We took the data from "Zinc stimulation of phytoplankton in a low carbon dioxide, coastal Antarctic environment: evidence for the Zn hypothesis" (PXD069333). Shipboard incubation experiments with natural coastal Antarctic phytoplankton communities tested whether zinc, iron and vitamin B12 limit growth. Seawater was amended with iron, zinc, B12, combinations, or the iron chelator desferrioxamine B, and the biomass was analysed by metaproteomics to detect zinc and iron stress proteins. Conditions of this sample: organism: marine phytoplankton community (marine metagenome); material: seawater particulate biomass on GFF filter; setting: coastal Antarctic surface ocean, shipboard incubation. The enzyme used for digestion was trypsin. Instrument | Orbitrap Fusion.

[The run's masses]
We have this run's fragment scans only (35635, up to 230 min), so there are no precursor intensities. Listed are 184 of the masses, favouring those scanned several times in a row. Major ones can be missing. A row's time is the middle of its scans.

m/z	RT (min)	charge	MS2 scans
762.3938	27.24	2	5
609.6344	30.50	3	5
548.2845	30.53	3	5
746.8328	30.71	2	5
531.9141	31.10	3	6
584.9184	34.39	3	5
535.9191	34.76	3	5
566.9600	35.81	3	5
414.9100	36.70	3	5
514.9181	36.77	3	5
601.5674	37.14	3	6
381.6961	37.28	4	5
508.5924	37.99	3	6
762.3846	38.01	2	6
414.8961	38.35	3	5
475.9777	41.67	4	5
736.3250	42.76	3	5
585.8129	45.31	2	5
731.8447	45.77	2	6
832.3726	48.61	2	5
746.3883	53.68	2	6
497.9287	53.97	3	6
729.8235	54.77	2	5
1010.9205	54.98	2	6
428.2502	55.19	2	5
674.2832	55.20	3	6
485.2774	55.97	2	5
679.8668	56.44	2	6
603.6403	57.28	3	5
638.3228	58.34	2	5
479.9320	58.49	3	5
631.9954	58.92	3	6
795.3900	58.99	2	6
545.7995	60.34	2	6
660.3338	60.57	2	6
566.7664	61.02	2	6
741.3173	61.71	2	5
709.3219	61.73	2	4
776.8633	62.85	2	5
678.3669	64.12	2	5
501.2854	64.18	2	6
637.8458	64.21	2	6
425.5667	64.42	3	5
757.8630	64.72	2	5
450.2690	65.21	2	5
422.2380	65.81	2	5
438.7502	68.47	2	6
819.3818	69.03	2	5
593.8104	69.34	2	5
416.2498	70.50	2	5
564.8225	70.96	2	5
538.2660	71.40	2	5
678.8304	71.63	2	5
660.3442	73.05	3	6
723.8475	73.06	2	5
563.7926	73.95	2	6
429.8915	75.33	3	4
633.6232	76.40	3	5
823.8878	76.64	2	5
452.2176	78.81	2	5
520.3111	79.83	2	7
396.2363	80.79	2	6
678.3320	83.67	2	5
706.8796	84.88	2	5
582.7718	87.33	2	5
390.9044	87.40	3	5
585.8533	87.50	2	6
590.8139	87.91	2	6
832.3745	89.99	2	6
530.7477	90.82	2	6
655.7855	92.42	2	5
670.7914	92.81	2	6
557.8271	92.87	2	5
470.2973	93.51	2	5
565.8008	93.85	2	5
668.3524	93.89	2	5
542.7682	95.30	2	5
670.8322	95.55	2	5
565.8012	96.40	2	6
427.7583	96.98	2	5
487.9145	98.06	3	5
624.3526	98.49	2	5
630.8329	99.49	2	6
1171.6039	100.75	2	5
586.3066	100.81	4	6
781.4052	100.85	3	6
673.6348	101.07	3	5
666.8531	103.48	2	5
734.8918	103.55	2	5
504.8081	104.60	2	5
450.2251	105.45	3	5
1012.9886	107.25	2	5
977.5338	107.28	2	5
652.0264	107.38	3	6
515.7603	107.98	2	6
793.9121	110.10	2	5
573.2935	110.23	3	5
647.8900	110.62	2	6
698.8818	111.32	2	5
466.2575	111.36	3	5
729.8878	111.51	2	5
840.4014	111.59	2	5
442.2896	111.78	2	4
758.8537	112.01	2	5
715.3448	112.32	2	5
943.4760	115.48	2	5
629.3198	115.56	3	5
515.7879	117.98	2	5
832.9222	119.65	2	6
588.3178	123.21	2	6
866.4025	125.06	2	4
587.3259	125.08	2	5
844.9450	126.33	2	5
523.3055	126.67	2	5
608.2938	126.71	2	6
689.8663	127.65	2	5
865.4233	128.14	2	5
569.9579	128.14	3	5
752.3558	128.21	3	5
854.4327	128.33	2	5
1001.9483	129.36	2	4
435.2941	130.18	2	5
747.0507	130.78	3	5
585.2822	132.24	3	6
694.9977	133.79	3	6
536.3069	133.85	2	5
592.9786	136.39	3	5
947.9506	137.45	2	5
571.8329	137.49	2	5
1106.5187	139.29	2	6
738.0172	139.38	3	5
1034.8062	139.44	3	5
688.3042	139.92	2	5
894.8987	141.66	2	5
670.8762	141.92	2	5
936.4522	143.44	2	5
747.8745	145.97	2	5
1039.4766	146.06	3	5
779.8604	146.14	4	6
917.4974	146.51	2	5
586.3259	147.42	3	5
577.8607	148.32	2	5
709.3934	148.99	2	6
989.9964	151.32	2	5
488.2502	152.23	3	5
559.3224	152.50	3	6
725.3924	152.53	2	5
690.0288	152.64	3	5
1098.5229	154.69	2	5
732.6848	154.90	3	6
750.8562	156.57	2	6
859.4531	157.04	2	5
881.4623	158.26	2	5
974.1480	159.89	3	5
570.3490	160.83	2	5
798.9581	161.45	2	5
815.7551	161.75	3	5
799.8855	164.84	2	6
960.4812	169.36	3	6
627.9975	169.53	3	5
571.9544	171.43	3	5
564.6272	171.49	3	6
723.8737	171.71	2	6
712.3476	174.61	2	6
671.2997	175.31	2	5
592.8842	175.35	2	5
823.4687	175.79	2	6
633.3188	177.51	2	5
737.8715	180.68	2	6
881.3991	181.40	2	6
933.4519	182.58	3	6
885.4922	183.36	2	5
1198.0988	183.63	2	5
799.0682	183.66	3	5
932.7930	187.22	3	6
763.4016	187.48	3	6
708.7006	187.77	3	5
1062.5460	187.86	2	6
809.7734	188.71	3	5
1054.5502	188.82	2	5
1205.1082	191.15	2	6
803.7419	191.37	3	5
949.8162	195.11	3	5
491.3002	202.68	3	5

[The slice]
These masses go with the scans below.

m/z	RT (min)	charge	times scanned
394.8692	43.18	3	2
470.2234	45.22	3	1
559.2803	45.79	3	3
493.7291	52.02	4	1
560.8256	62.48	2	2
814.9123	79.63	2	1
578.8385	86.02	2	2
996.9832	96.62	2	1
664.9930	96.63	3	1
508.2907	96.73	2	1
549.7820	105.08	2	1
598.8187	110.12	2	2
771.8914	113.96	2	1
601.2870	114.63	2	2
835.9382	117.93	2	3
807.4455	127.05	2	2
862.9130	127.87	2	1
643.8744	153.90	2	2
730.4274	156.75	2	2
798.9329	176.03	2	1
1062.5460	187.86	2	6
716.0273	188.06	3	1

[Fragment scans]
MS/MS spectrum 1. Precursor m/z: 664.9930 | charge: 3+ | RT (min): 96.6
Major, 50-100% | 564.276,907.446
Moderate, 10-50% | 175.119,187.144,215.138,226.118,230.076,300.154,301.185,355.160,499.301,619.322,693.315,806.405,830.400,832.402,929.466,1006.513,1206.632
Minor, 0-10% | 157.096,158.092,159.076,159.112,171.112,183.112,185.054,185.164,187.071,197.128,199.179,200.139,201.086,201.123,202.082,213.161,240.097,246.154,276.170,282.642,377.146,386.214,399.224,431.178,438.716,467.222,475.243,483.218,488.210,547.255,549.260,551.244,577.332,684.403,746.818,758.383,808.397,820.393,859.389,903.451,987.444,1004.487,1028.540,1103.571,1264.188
First choice: DNFKPQEQVTLEPYER (99%)
Peaks accounted for:
* 564.276 = y4
* 907.446 = y7
* 693.315 = y5
* 175.119 = y1
* 806.405 = y6
* 230.076 = b2
* 187.144 = internal TL-CO
* 215.138 = internal TL
* 1006.513 = y8
* 355.160 = internal PQE
* 226.118 = internal PQ
* 859.389 = b7
* 547.255 = y4-NH3
* 987.444 = b8
* 282.642 = y4++
* 483.218 = internal PQEQ
* 377.146 = b3
* 201.123 = internal VT
* 197.128 = internal TL-H2O
* 202.082 = a2
* 183.112 = internal VT-H2O
* 276.170 = internal FK
* 467.222 = y3
* 488.210 = b4-NH3
* 158.092 = y1-NH3

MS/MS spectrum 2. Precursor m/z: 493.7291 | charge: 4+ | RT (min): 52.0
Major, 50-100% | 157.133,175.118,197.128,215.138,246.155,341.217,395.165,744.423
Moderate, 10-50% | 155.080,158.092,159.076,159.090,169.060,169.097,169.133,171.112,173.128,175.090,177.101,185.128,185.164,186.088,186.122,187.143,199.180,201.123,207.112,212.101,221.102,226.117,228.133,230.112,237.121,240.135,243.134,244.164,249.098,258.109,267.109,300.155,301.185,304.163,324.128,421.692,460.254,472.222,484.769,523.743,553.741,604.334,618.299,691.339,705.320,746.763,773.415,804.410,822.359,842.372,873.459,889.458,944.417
First choice: EHGAPAGFVYTHSEQDAR (99%)
Peaks accounted for:
* 246.155 = y2
* 175.118 = y1
* 395.165 = b4
* 705.320 = y6
* 842.372 = y7
* 421.692 = y7++
* 472.222 = y8++
* 267.109 = b2
* 249.098 = b2-H2O
* 553.741 = y9++
* 304.163 = internal GFV
* 324.128 = b3
* 158.092 = y1-NH3
* 226.117 = internal GAP
* 240.135 = internal APA

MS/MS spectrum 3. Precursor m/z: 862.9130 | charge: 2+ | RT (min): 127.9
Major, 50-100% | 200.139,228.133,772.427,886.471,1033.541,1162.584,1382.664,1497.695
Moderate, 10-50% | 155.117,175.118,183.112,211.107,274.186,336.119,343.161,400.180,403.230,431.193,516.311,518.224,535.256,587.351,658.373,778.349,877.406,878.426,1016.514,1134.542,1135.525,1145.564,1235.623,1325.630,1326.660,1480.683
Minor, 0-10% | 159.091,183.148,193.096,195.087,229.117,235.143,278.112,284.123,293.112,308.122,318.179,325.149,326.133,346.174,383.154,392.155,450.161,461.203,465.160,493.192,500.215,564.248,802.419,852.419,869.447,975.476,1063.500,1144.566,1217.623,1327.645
First choice: unknown

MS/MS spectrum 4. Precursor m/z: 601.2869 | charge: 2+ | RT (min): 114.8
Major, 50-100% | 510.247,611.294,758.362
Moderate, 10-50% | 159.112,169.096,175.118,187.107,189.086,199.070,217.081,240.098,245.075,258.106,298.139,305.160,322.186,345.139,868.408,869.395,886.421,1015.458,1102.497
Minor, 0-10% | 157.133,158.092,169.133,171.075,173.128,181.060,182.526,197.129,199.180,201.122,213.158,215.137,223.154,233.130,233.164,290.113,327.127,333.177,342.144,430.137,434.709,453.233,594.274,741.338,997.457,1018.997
First choice: VSEQFTGMFR (99%)
Peaks accounted for:
* 758.362 = y6
* 611.294 = y5
* 510.247 = y4
* 886.421 = y7
* 1102.497 = y9
* 1015.458 = y8
* 175.118 = y1
* 217.081 = internal SE
* 869.395 = y7-NH3
* 240.098 = internal EQ-H2O
* 187.107 = b2
* 169.096 = b2-H2O
* 298.139 = b3-H2O
* 322.186 = y2
* 159.112 = a2
* 189.086 = internal SE-CO
* 345.139 = internal SEQ
* 305.160 = y2-NH3
* 868.408 = y7-H2O
* 199.070 = internal SE-H2O
* 258.106 = internal EQ
* 434.709 = y7-H2O++
* 997.457 = y8-H2O
* 741.338 = y6-NH3
* 158.092 = y1-NH3
* 327.127 = internal SEQ-H2O

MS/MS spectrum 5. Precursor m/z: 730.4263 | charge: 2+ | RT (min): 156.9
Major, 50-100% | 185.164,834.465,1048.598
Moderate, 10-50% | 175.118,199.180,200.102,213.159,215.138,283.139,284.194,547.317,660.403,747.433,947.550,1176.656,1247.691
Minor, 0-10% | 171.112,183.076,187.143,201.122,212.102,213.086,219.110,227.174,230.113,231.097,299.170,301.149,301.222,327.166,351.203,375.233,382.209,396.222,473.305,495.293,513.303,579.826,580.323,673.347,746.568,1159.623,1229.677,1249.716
First choice: LVAQTISSLTASLR (75%)
Peaks accounted for:
* 834.465 = y8
* 1048.598 = y10
* 185.164 = a2
* 947.550 = y9
* 213.159 = b2
* 1247.691 = y12
* 747.433 = y7
* 547.317 = y5
* 200.102 = internal AQ
* 1176.656 = y11
* 175.118 = y1
* 283.139 = internal AQT-H2O
* 660.403 = y6
* 215.138 = internal TI
* 284.194 = b3
* 301.149 = internal AQT
* 1159.623 = y11-NH3
* 1229.677 = y12-H2O
* 299.170 = internal VAQ
* 201.122 = internal IS
* 495.293 = b5-H2O
* 580.323 = y11-NH3++
* 187.143 = internal TI-CO
* 375.233 = y3
* 513.303 = b5
* 579.826 = y11-H2O++
* 171.112 = internal VA
* 230.113 = internal QT
* 212.102 = internal QT-H2O

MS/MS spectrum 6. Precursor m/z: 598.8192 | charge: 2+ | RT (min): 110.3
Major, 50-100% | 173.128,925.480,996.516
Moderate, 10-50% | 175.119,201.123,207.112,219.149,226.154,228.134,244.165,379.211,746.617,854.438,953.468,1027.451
First choice: SIAAGVVEGFPK + a sodium ion in place of a proton (+21.982 Da) (site open) (40%)
Peaks accounted for:
* 173.128 = a2
* 925.480 = y9
* 996.516 = y10
* 244.165 = y2
* 201.123 = b2
* 953.468 = b10
* 854.438 = y8
* 226.154 = y2-H2O
* 228.134 = internal AGV

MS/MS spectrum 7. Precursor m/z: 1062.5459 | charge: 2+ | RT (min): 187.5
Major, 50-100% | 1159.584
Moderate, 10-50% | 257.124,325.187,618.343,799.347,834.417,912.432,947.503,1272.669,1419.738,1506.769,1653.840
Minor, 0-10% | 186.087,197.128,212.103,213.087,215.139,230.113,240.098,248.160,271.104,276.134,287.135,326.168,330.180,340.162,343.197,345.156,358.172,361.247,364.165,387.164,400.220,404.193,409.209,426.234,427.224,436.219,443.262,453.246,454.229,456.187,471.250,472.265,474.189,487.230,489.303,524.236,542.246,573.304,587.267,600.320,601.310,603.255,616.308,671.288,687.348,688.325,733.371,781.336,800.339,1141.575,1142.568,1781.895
First choice: LTQGAFSFLPDLTDEQITK (99%)
Peaks accounted for:
* 1159.584 = y10
* 1272.669 = y11
* 947.503 = y8
* 1653.840 = y14
* 1419.738 = y12
* 618.343 = y5
* 834.417 = y7
* 325.187 = b3-H2O
* 257.124 = internal QGA
* 542.246 = internal PDLTD
* 489.303 = y4
* 733.371 = y6
* 358.172 = internal TQGA
* 248.160 = y2
* 197.128 = b2-H2O
* 230.113 = internal TQ
* 600.320 = b6-H2O
* 1781.895 = y16
* 688.325 = b7-NH3
* 687.348 = b7-H2O
* 287.135 = internal TQG
* 453.246 = b5-H2O
* 186.087 = internal QG
* 343.197 = b3
* 400.220 = b4
* 454.229 = b5-NH3
* 671.288 = internal PDLTDE
* 276.134 = internal GAF
* 215.139 = b2
* 1142.568 = y10-NH3
* 1141.575 = y10-H2O
* 361.247 = y3
* 326.168 = b3-NH3
* 404.193 = internal QGAF
* 213.087 = internal PD
* 212.103 = internal TQ-H2O

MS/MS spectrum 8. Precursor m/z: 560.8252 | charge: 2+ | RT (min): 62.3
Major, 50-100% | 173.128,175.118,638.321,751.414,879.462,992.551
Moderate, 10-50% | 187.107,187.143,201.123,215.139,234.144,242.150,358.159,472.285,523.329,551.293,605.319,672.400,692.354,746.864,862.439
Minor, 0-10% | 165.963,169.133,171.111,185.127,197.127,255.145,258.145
First choice: KLQISGVGYR (99%)
Peaks accounted for:
* 879.462 = y8
* 173.128 = internal IS-CO
* 751.414 = y7
* 638.321 = y6
* 175.118 = y1
* 992.551 = y9
* 201.123 = internal IS
* 862.439 = y8-NH3
* 242.150 = internal LQ
* 551.293 = y5
* 258.145 = internal ISG

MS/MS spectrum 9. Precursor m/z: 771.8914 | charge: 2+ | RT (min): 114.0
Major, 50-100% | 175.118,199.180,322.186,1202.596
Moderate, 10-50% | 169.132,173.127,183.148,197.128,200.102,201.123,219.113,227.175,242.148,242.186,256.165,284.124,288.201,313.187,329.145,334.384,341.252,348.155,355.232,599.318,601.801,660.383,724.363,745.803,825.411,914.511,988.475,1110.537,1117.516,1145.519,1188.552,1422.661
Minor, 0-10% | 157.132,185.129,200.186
First choice: LIQAEYTTVSDFR (99%)
Peaks accounted for:
* 322.186 = y2
* 199.180 = a2
* 175.118 = y1
* 988.475 = y8
* 1188.552 = y10
* 1117.516 = y9
* 825.411 = y7
* 724.363 = y6
* 227.175 = b2
* 355.232 = b3
* 313.187 = internal IQA
* 329.145 = internal QAE
* 200.186 = a2 isotope

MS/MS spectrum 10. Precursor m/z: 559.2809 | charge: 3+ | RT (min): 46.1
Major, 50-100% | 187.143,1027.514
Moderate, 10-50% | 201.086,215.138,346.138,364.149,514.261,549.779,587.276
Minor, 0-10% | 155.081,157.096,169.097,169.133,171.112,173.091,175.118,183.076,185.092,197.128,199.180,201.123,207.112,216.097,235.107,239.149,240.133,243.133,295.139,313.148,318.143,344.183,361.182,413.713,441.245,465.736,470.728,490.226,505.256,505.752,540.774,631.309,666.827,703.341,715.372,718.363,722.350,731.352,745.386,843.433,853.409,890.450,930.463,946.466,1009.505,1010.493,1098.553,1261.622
First choice: TIEAYAPSQKPEGER (99%)
Peaks accounted for:
* 187.143 = a2
* 1027.514 = y9
* 514.261 = y9++
* 587.276 = y5
* 215.138 = b2
* 549.779 = y10++
* 201.086 = internal EA
* 364.149 = internal EAY
* 346.138 = internal EAY-H2O
* 715.372 = y6
* 235.107 = internal AY
* 930.463 = y8
* 207.112 = internal AY-CO
* 731.352 = y13++
* 631.309 = y11++
* 175.118 = y1
* 361.182 = y3
* 1098.553 = y10
* 666.827 = y12++
* 441.245 = internal PSQK
* 295.139 = internal PSQ-H2O
* 465.736 = y8++
* 173.091 = internal EA-CO
* 313.148 = internal PSQ
* 843.433 = y7
* 243.133 = internal IE
* 722.350 = y13-H2O++
* 344.183 = b3
* 505.256 = y9-H2O++
* 1010.493 = y9-NH3
* 183.076 = internal EA-H2O
* 505.752 = y9-NH3++
* 1261.622 = y11
* 216.097 = internal SQ
* 185.092 = internal PS
* 169.097 = internal AP
* 540.774 = y10-H2O++
* 1009.505 = y9-H2O
* 197.128 = b2-H2O
* 490.226 = y4
* 157.096 = internal PS-CO

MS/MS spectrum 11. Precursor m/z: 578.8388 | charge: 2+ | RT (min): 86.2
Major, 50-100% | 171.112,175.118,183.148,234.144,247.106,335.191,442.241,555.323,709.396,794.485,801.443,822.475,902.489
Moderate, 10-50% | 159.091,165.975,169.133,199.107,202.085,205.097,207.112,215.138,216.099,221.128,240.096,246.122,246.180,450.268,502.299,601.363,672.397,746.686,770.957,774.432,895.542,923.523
First choice: RLGDLPGLTSK (98%)
Peaks accounted for:
* 442.241 = b4
* 822.475 = b8
* 234.144 = y2
* 555.323 = b5
* 794.485 = a8
* 709.396 = b7
* 335.191 = y3
* 923.523 = b9

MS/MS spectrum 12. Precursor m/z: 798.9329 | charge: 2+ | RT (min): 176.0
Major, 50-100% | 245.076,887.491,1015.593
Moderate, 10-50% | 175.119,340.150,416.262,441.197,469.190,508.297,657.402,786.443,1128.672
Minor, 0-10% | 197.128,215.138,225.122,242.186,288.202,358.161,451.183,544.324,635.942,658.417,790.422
First choice: [-17.0265]-QLDELKTELQQLR (99%)
Peaks accounted for:
* 887.491 = y7
* 245.076 = internal DE
* 1015.593 = y8
* 786.443 = y6
* 340.150 = b3
* 469.190 = b4
* 657.402 = y5
* 175.119 = y1
* 508.297 = y8++
* 1128.672 = y9
* 441.197 = a4
* 416.262 = y3
* 544.324 = y4
* 225.122 = b2
* 790.422 = p-NH3++
* 288.202 = y2
* 242.186 = internal LK
* 451.183 = b4-H2O
* 358.161 = internal LDE
* 197.128 = a2

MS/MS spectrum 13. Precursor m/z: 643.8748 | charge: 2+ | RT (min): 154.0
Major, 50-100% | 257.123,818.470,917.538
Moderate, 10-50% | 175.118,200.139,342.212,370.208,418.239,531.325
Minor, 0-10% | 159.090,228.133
First choice: AANIVSSIIATAR (99%)
Peaks accounted for:
* 818.470 = y8
* 917.538 = y9
* 257.123 = b3
* 342.212 = a4
* 370.208 = b4
* 200.139 = internal NI-CO
* 418.239 = y4
* 175.118 = y1
* 531.325 = y5
* 228.133 = internal NI

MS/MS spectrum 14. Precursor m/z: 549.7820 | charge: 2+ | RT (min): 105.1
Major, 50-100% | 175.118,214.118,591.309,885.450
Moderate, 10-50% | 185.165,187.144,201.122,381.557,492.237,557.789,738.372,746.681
First choice: VNFFVETSR (99%)
Peaks accounted for:
* 885.450 = y7
* 214.118 = b2
* 591.309 = y5
* 175.118 = y1
* 492.237 = y4
* 738.372 = y6

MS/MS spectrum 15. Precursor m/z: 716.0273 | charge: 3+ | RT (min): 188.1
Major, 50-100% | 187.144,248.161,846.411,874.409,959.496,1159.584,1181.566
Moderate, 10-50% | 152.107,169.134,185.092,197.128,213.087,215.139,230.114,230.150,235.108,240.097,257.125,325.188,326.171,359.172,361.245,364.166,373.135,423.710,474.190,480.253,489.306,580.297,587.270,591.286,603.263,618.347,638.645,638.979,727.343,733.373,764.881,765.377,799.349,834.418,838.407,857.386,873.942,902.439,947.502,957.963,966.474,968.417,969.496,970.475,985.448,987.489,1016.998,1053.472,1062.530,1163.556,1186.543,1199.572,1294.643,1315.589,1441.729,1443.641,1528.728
First choice: unassigned

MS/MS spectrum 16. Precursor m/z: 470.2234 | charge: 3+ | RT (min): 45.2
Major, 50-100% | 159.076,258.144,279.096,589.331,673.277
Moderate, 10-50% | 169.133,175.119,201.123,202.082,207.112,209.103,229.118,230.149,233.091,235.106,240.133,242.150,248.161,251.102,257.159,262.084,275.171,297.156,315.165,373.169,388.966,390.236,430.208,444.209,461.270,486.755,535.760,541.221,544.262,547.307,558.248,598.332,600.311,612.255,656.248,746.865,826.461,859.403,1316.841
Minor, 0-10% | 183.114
First choice: SAYDLTC[+57.0215]HAAATK (99%)
Peaks accounted for:
* 159.076 = b2
* 859.403 = y8
* 430.208 = y8++
* 598.332 = y6
* 461.270 = y5
* 248.161 = y2
* 315.165 = internal AAAT
* 390.236 = y4
* 544.262 = y10++
* 486.755 = y9++
* 535.760 = y10-NH3++
* 230.149 = y2-H2O

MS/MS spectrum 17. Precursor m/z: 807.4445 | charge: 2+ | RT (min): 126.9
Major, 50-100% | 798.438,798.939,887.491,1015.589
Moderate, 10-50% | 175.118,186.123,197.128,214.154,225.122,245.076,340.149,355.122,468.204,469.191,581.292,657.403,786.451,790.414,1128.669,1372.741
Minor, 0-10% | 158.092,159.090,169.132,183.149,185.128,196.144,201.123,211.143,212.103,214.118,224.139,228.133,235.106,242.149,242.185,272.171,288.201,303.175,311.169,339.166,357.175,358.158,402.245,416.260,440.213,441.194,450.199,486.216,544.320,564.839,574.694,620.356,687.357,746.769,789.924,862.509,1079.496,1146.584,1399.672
Against scan 12, the neutral mass is about 17.02 Da heavier. The peaks in common include that scan's y2, y3, y4, y5, y6, y7, y8 and y9. Moved by the same mass: scan 12's b2 to 242.149, b3 to 357.175, b4 to 486.216.
First choice: QLDELKTELQQLR (99%)
Peaks accounted for:
* 887.491 = y7
* 798.939 = p-NH3++
* 1015.589 = y8
* 798.438 = p-H2O++
* 245.076 = internal DE
* 175.118 = y1
* 468.204 = b4-H2O
* 657.403 = y5
* 469.191 = b4-NH3
* 786.451 = y6
* 1128.669 = y9
* 1372.741 = y11
* 214.154 = a2
* 340.149 = b3-NH3
* 225.122 = b2-NH3
* 581.292 = b5-H2O
* 486.216 = b4
* 242.149 = b2
* 564.839 = y9++
* 416.260 = y3
* 339.166 = b3-H2O
* 242.185 = internal LK
* 544.320 = y4
* 620.356 = y10-H2O++
* 288.201 = y2
* 357.175 = b3
* 224.139 = b2-H2O
* 358.158 = internal LDE
* 158.092 = y1-NH3

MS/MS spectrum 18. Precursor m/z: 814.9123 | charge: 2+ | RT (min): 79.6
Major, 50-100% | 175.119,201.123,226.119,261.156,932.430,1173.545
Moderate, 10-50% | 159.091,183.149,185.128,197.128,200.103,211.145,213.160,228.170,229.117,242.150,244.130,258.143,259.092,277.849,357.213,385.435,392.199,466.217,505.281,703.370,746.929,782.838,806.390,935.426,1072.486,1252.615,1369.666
First choice: VKEVTHEWDLMNK (99%)
Peaks accounted for:
* 261.156 = y2
* 1173.545 = y9
* 357.213 = b3
* 806.390 = y6
* 505.281 = y4
* 935.426 = y7
* 1072.486 = y8
* 228.170 = b2
* 244.130 = y2-NH3
* 392.199 = y3
* 211.145 = b2-NH3
* 159.091 = imm(W)

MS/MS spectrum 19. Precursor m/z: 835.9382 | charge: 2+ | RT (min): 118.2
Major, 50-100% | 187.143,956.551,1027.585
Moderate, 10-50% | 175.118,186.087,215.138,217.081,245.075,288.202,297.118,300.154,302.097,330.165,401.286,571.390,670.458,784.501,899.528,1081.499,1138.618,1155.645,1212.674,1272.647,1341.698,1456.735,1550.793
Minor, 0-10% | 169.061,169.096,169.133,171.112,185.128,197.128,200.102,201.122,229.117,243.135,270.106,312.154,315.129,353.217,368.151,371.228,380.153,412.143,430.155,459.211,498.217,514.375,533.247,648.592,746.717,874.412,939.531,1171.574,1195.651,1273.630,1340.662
First choice: TLDEGQAGDNVGILIR (99%)
Peaks accounted for:
* 956.551 = y9
* 1027.585 = y10
* 187.143 = a2
* 1212.674 = y12
* 571.390 = y5
* 401.286 = y3
* 784.501 = y7
* 215.138 = b2
* 1456.735 = y14
* 330.165 = b3
* 175.118 = y1
* 245.075 = internal DE
* 1341.698 = y13
* 1155.645 = y11
* 302.097 = internal DEG
* 288.202 = y2
* 670.458 = y6
* 217.081 = internal DE-CO
* 186.087 = internal GQ
* 1138.618 = y11-NH3
* 899.528 = y8
* 297.118 = internal EGQ-H2O
* 229.117 = internal LD
* 498.217 = b5-H2O
* 197.128 = b2-H2O
* 939.531 = y9-NH3
* 430.155 = internal DEGQ
* 459.211 = b4
* 312.154 = b3-H2O
* 315.129 = internal EGQ
* 514.375 = y4
* 171.112 = internal GI
* 200.102 = internal QA
* 201.122 = internal LD-CO

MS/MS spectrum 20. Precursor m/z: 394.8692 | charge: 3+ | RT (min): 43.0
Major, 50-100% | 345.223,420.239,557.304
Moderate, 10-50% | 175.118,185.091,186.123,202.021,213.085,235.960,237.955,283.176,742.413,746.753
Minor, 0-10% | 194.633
First choice: MPDPGKPDGIR (99%)
Peaks accounted for:
* 420.239 = y8++
* 557.304 = y5
* 345.223 = y3
* 185.091 = internal PD-CO
* 186.123 = internal GK
* 742.413 = y7
* 283.176 = internal PGK
* 175.118 = y1
* 213.085 = internal PD

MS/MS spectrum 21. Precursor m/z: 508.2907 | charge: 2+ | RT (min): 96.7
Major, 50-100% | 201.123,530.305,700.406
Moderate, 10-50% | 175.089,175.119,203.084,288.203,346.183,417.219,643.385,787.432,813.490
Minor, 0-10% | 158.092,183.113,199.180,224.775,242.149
First choice: AMIGIIAGGGR (99%)
Peaks accounted for:
* 700.406 = y8
* 530.305 = y6
* 813.490 = y9
* 203.084 = b2
* 175.119 = y1
* 175.089 = a2
* 417.219 = y5
* 346.183 = y4
* 643.385 = y7
* 158.092 = y1-NH3
* 242.149 = internal IAG

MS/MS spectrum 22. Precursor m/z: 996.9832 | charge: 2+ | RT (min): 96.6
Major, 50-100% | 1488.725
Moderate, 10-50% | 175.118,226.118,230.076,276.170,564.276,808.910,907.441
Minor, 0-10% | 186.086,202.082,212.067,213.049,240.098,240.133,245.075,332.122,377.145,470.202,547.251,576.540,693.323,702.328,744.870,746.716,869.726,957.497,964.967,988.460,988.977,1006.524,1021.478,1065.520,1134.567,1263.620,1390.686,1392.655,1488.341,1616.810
The same neutral mass as scan 1, in a different charge state and at about the same time. Recurring here: scan 1's b2, b3, y1, y4, y5, y7 and y8.
First choice: DNFKPQEQVTLEPYER (99%)
Peaks accounted for:
* 1488.725 = y12
* 230.076 = b2
* 564.276 = y4
* 276.170 = internal FK
* 175.118 = y1
* 907.441 = y7
* 226.118 = internal PQ
* 808.910 = y13++
* 377.145 = b3
* 693.323 = y5
* 1616.810 = y13
* 1263.620 = y10
* 1134.567 = y9
* 1006.524 = y8
* 988.460 = p-NH3++
* 744.870 = y12++
* 547.251 = y4-NH3
* 213.049 = b2-NH3
* 202.082 = a2
* 212.067 = b2-H2O

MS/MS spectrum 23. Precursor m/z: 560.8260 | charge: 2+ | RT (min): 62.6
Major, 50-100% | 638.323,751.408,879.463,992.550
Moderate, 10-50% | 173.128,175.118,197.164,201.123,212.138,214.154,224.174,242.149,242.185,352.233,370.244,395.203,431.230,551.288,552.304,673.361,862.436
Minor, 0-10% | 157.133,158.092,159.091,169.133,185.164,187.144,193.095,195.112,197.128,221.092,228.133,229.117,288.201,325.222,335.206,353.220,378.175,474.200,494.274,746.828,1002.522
The same precursor as scan 8 and at about the same time. Recurring here: that scan's y1, y5, y6, y7, y8 and y9.
First choice: KLQISGVGYR (99%)
Peaks accounted for:
* 879.463 = y8
* 638.323 = y6
* 751.408 = y7
* 992.550 = y9
* 175.118 = y1
* 862.436 = y8-NH3
* 551.288 = y5
* 352.233 = b3-H2O
* 395.203 = y3
* 431.230 = y8-H2O++
* 173.128 = internal IS-CO
* 242.149 = internal LQ
* 201.123 = internal IS
* 552.304 = p-NH3++
* 242.185 = b2
* 214.154 = internal LQ-CO
* 224.174 = b2-H2O
* 370.244 = b3
* 353.220 = b3-NH3
* 378.175 = y3-NH3
* 158.092 = y1-NH3
* 494.274 = y4
* 221.092 = internal GY
* 193.095 = internal GY-CO

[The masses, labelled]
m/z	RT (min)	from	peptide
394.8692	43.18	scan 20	MPDPGKPDGIR
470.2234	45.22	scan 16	SAYDLTC[+57.0215]HAAATK
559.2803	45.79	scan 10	TIEAYAPSQKPEGER
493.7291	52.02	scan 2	EHGAPAGFVYTHSEQDAR
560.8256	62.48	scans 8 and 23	KLQISGVGYR
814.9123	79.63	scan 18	VKEVTHEWDLMNK
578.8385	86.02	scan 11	RLGDLPGLTSK
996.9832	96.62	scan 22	DNFKPQEQVTLEPYER
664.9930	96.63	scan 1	DNFKPQEQVTLEPYER
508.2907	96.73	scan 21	AMIGIIAGGGR
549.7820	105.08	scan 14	VNFFVETSR
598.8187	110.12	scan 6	SIAAGVVEGFPK with a sodium ion in place of a proton (+21.982 Da); the site is not settled (only a guess)
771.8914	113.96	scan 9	LIQAEYTTVSDFR
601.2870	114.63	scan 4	VSEQFTGMFR
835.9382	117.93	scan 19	TLDEGQAGDNVGILIR
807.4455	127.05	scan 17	QLDELKTELQQLR
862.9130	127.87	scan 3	unassigned
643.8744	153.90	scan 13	AANIVSSIIATAR
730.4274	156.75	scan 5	LVAQTISSLTASLR (uncertain)
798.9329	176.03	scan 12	[-17.0265]-QLDELKTELQQLR
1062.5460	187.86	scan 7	LTQGAFSFLPDLTDEQITK
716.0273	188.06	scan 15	unassigned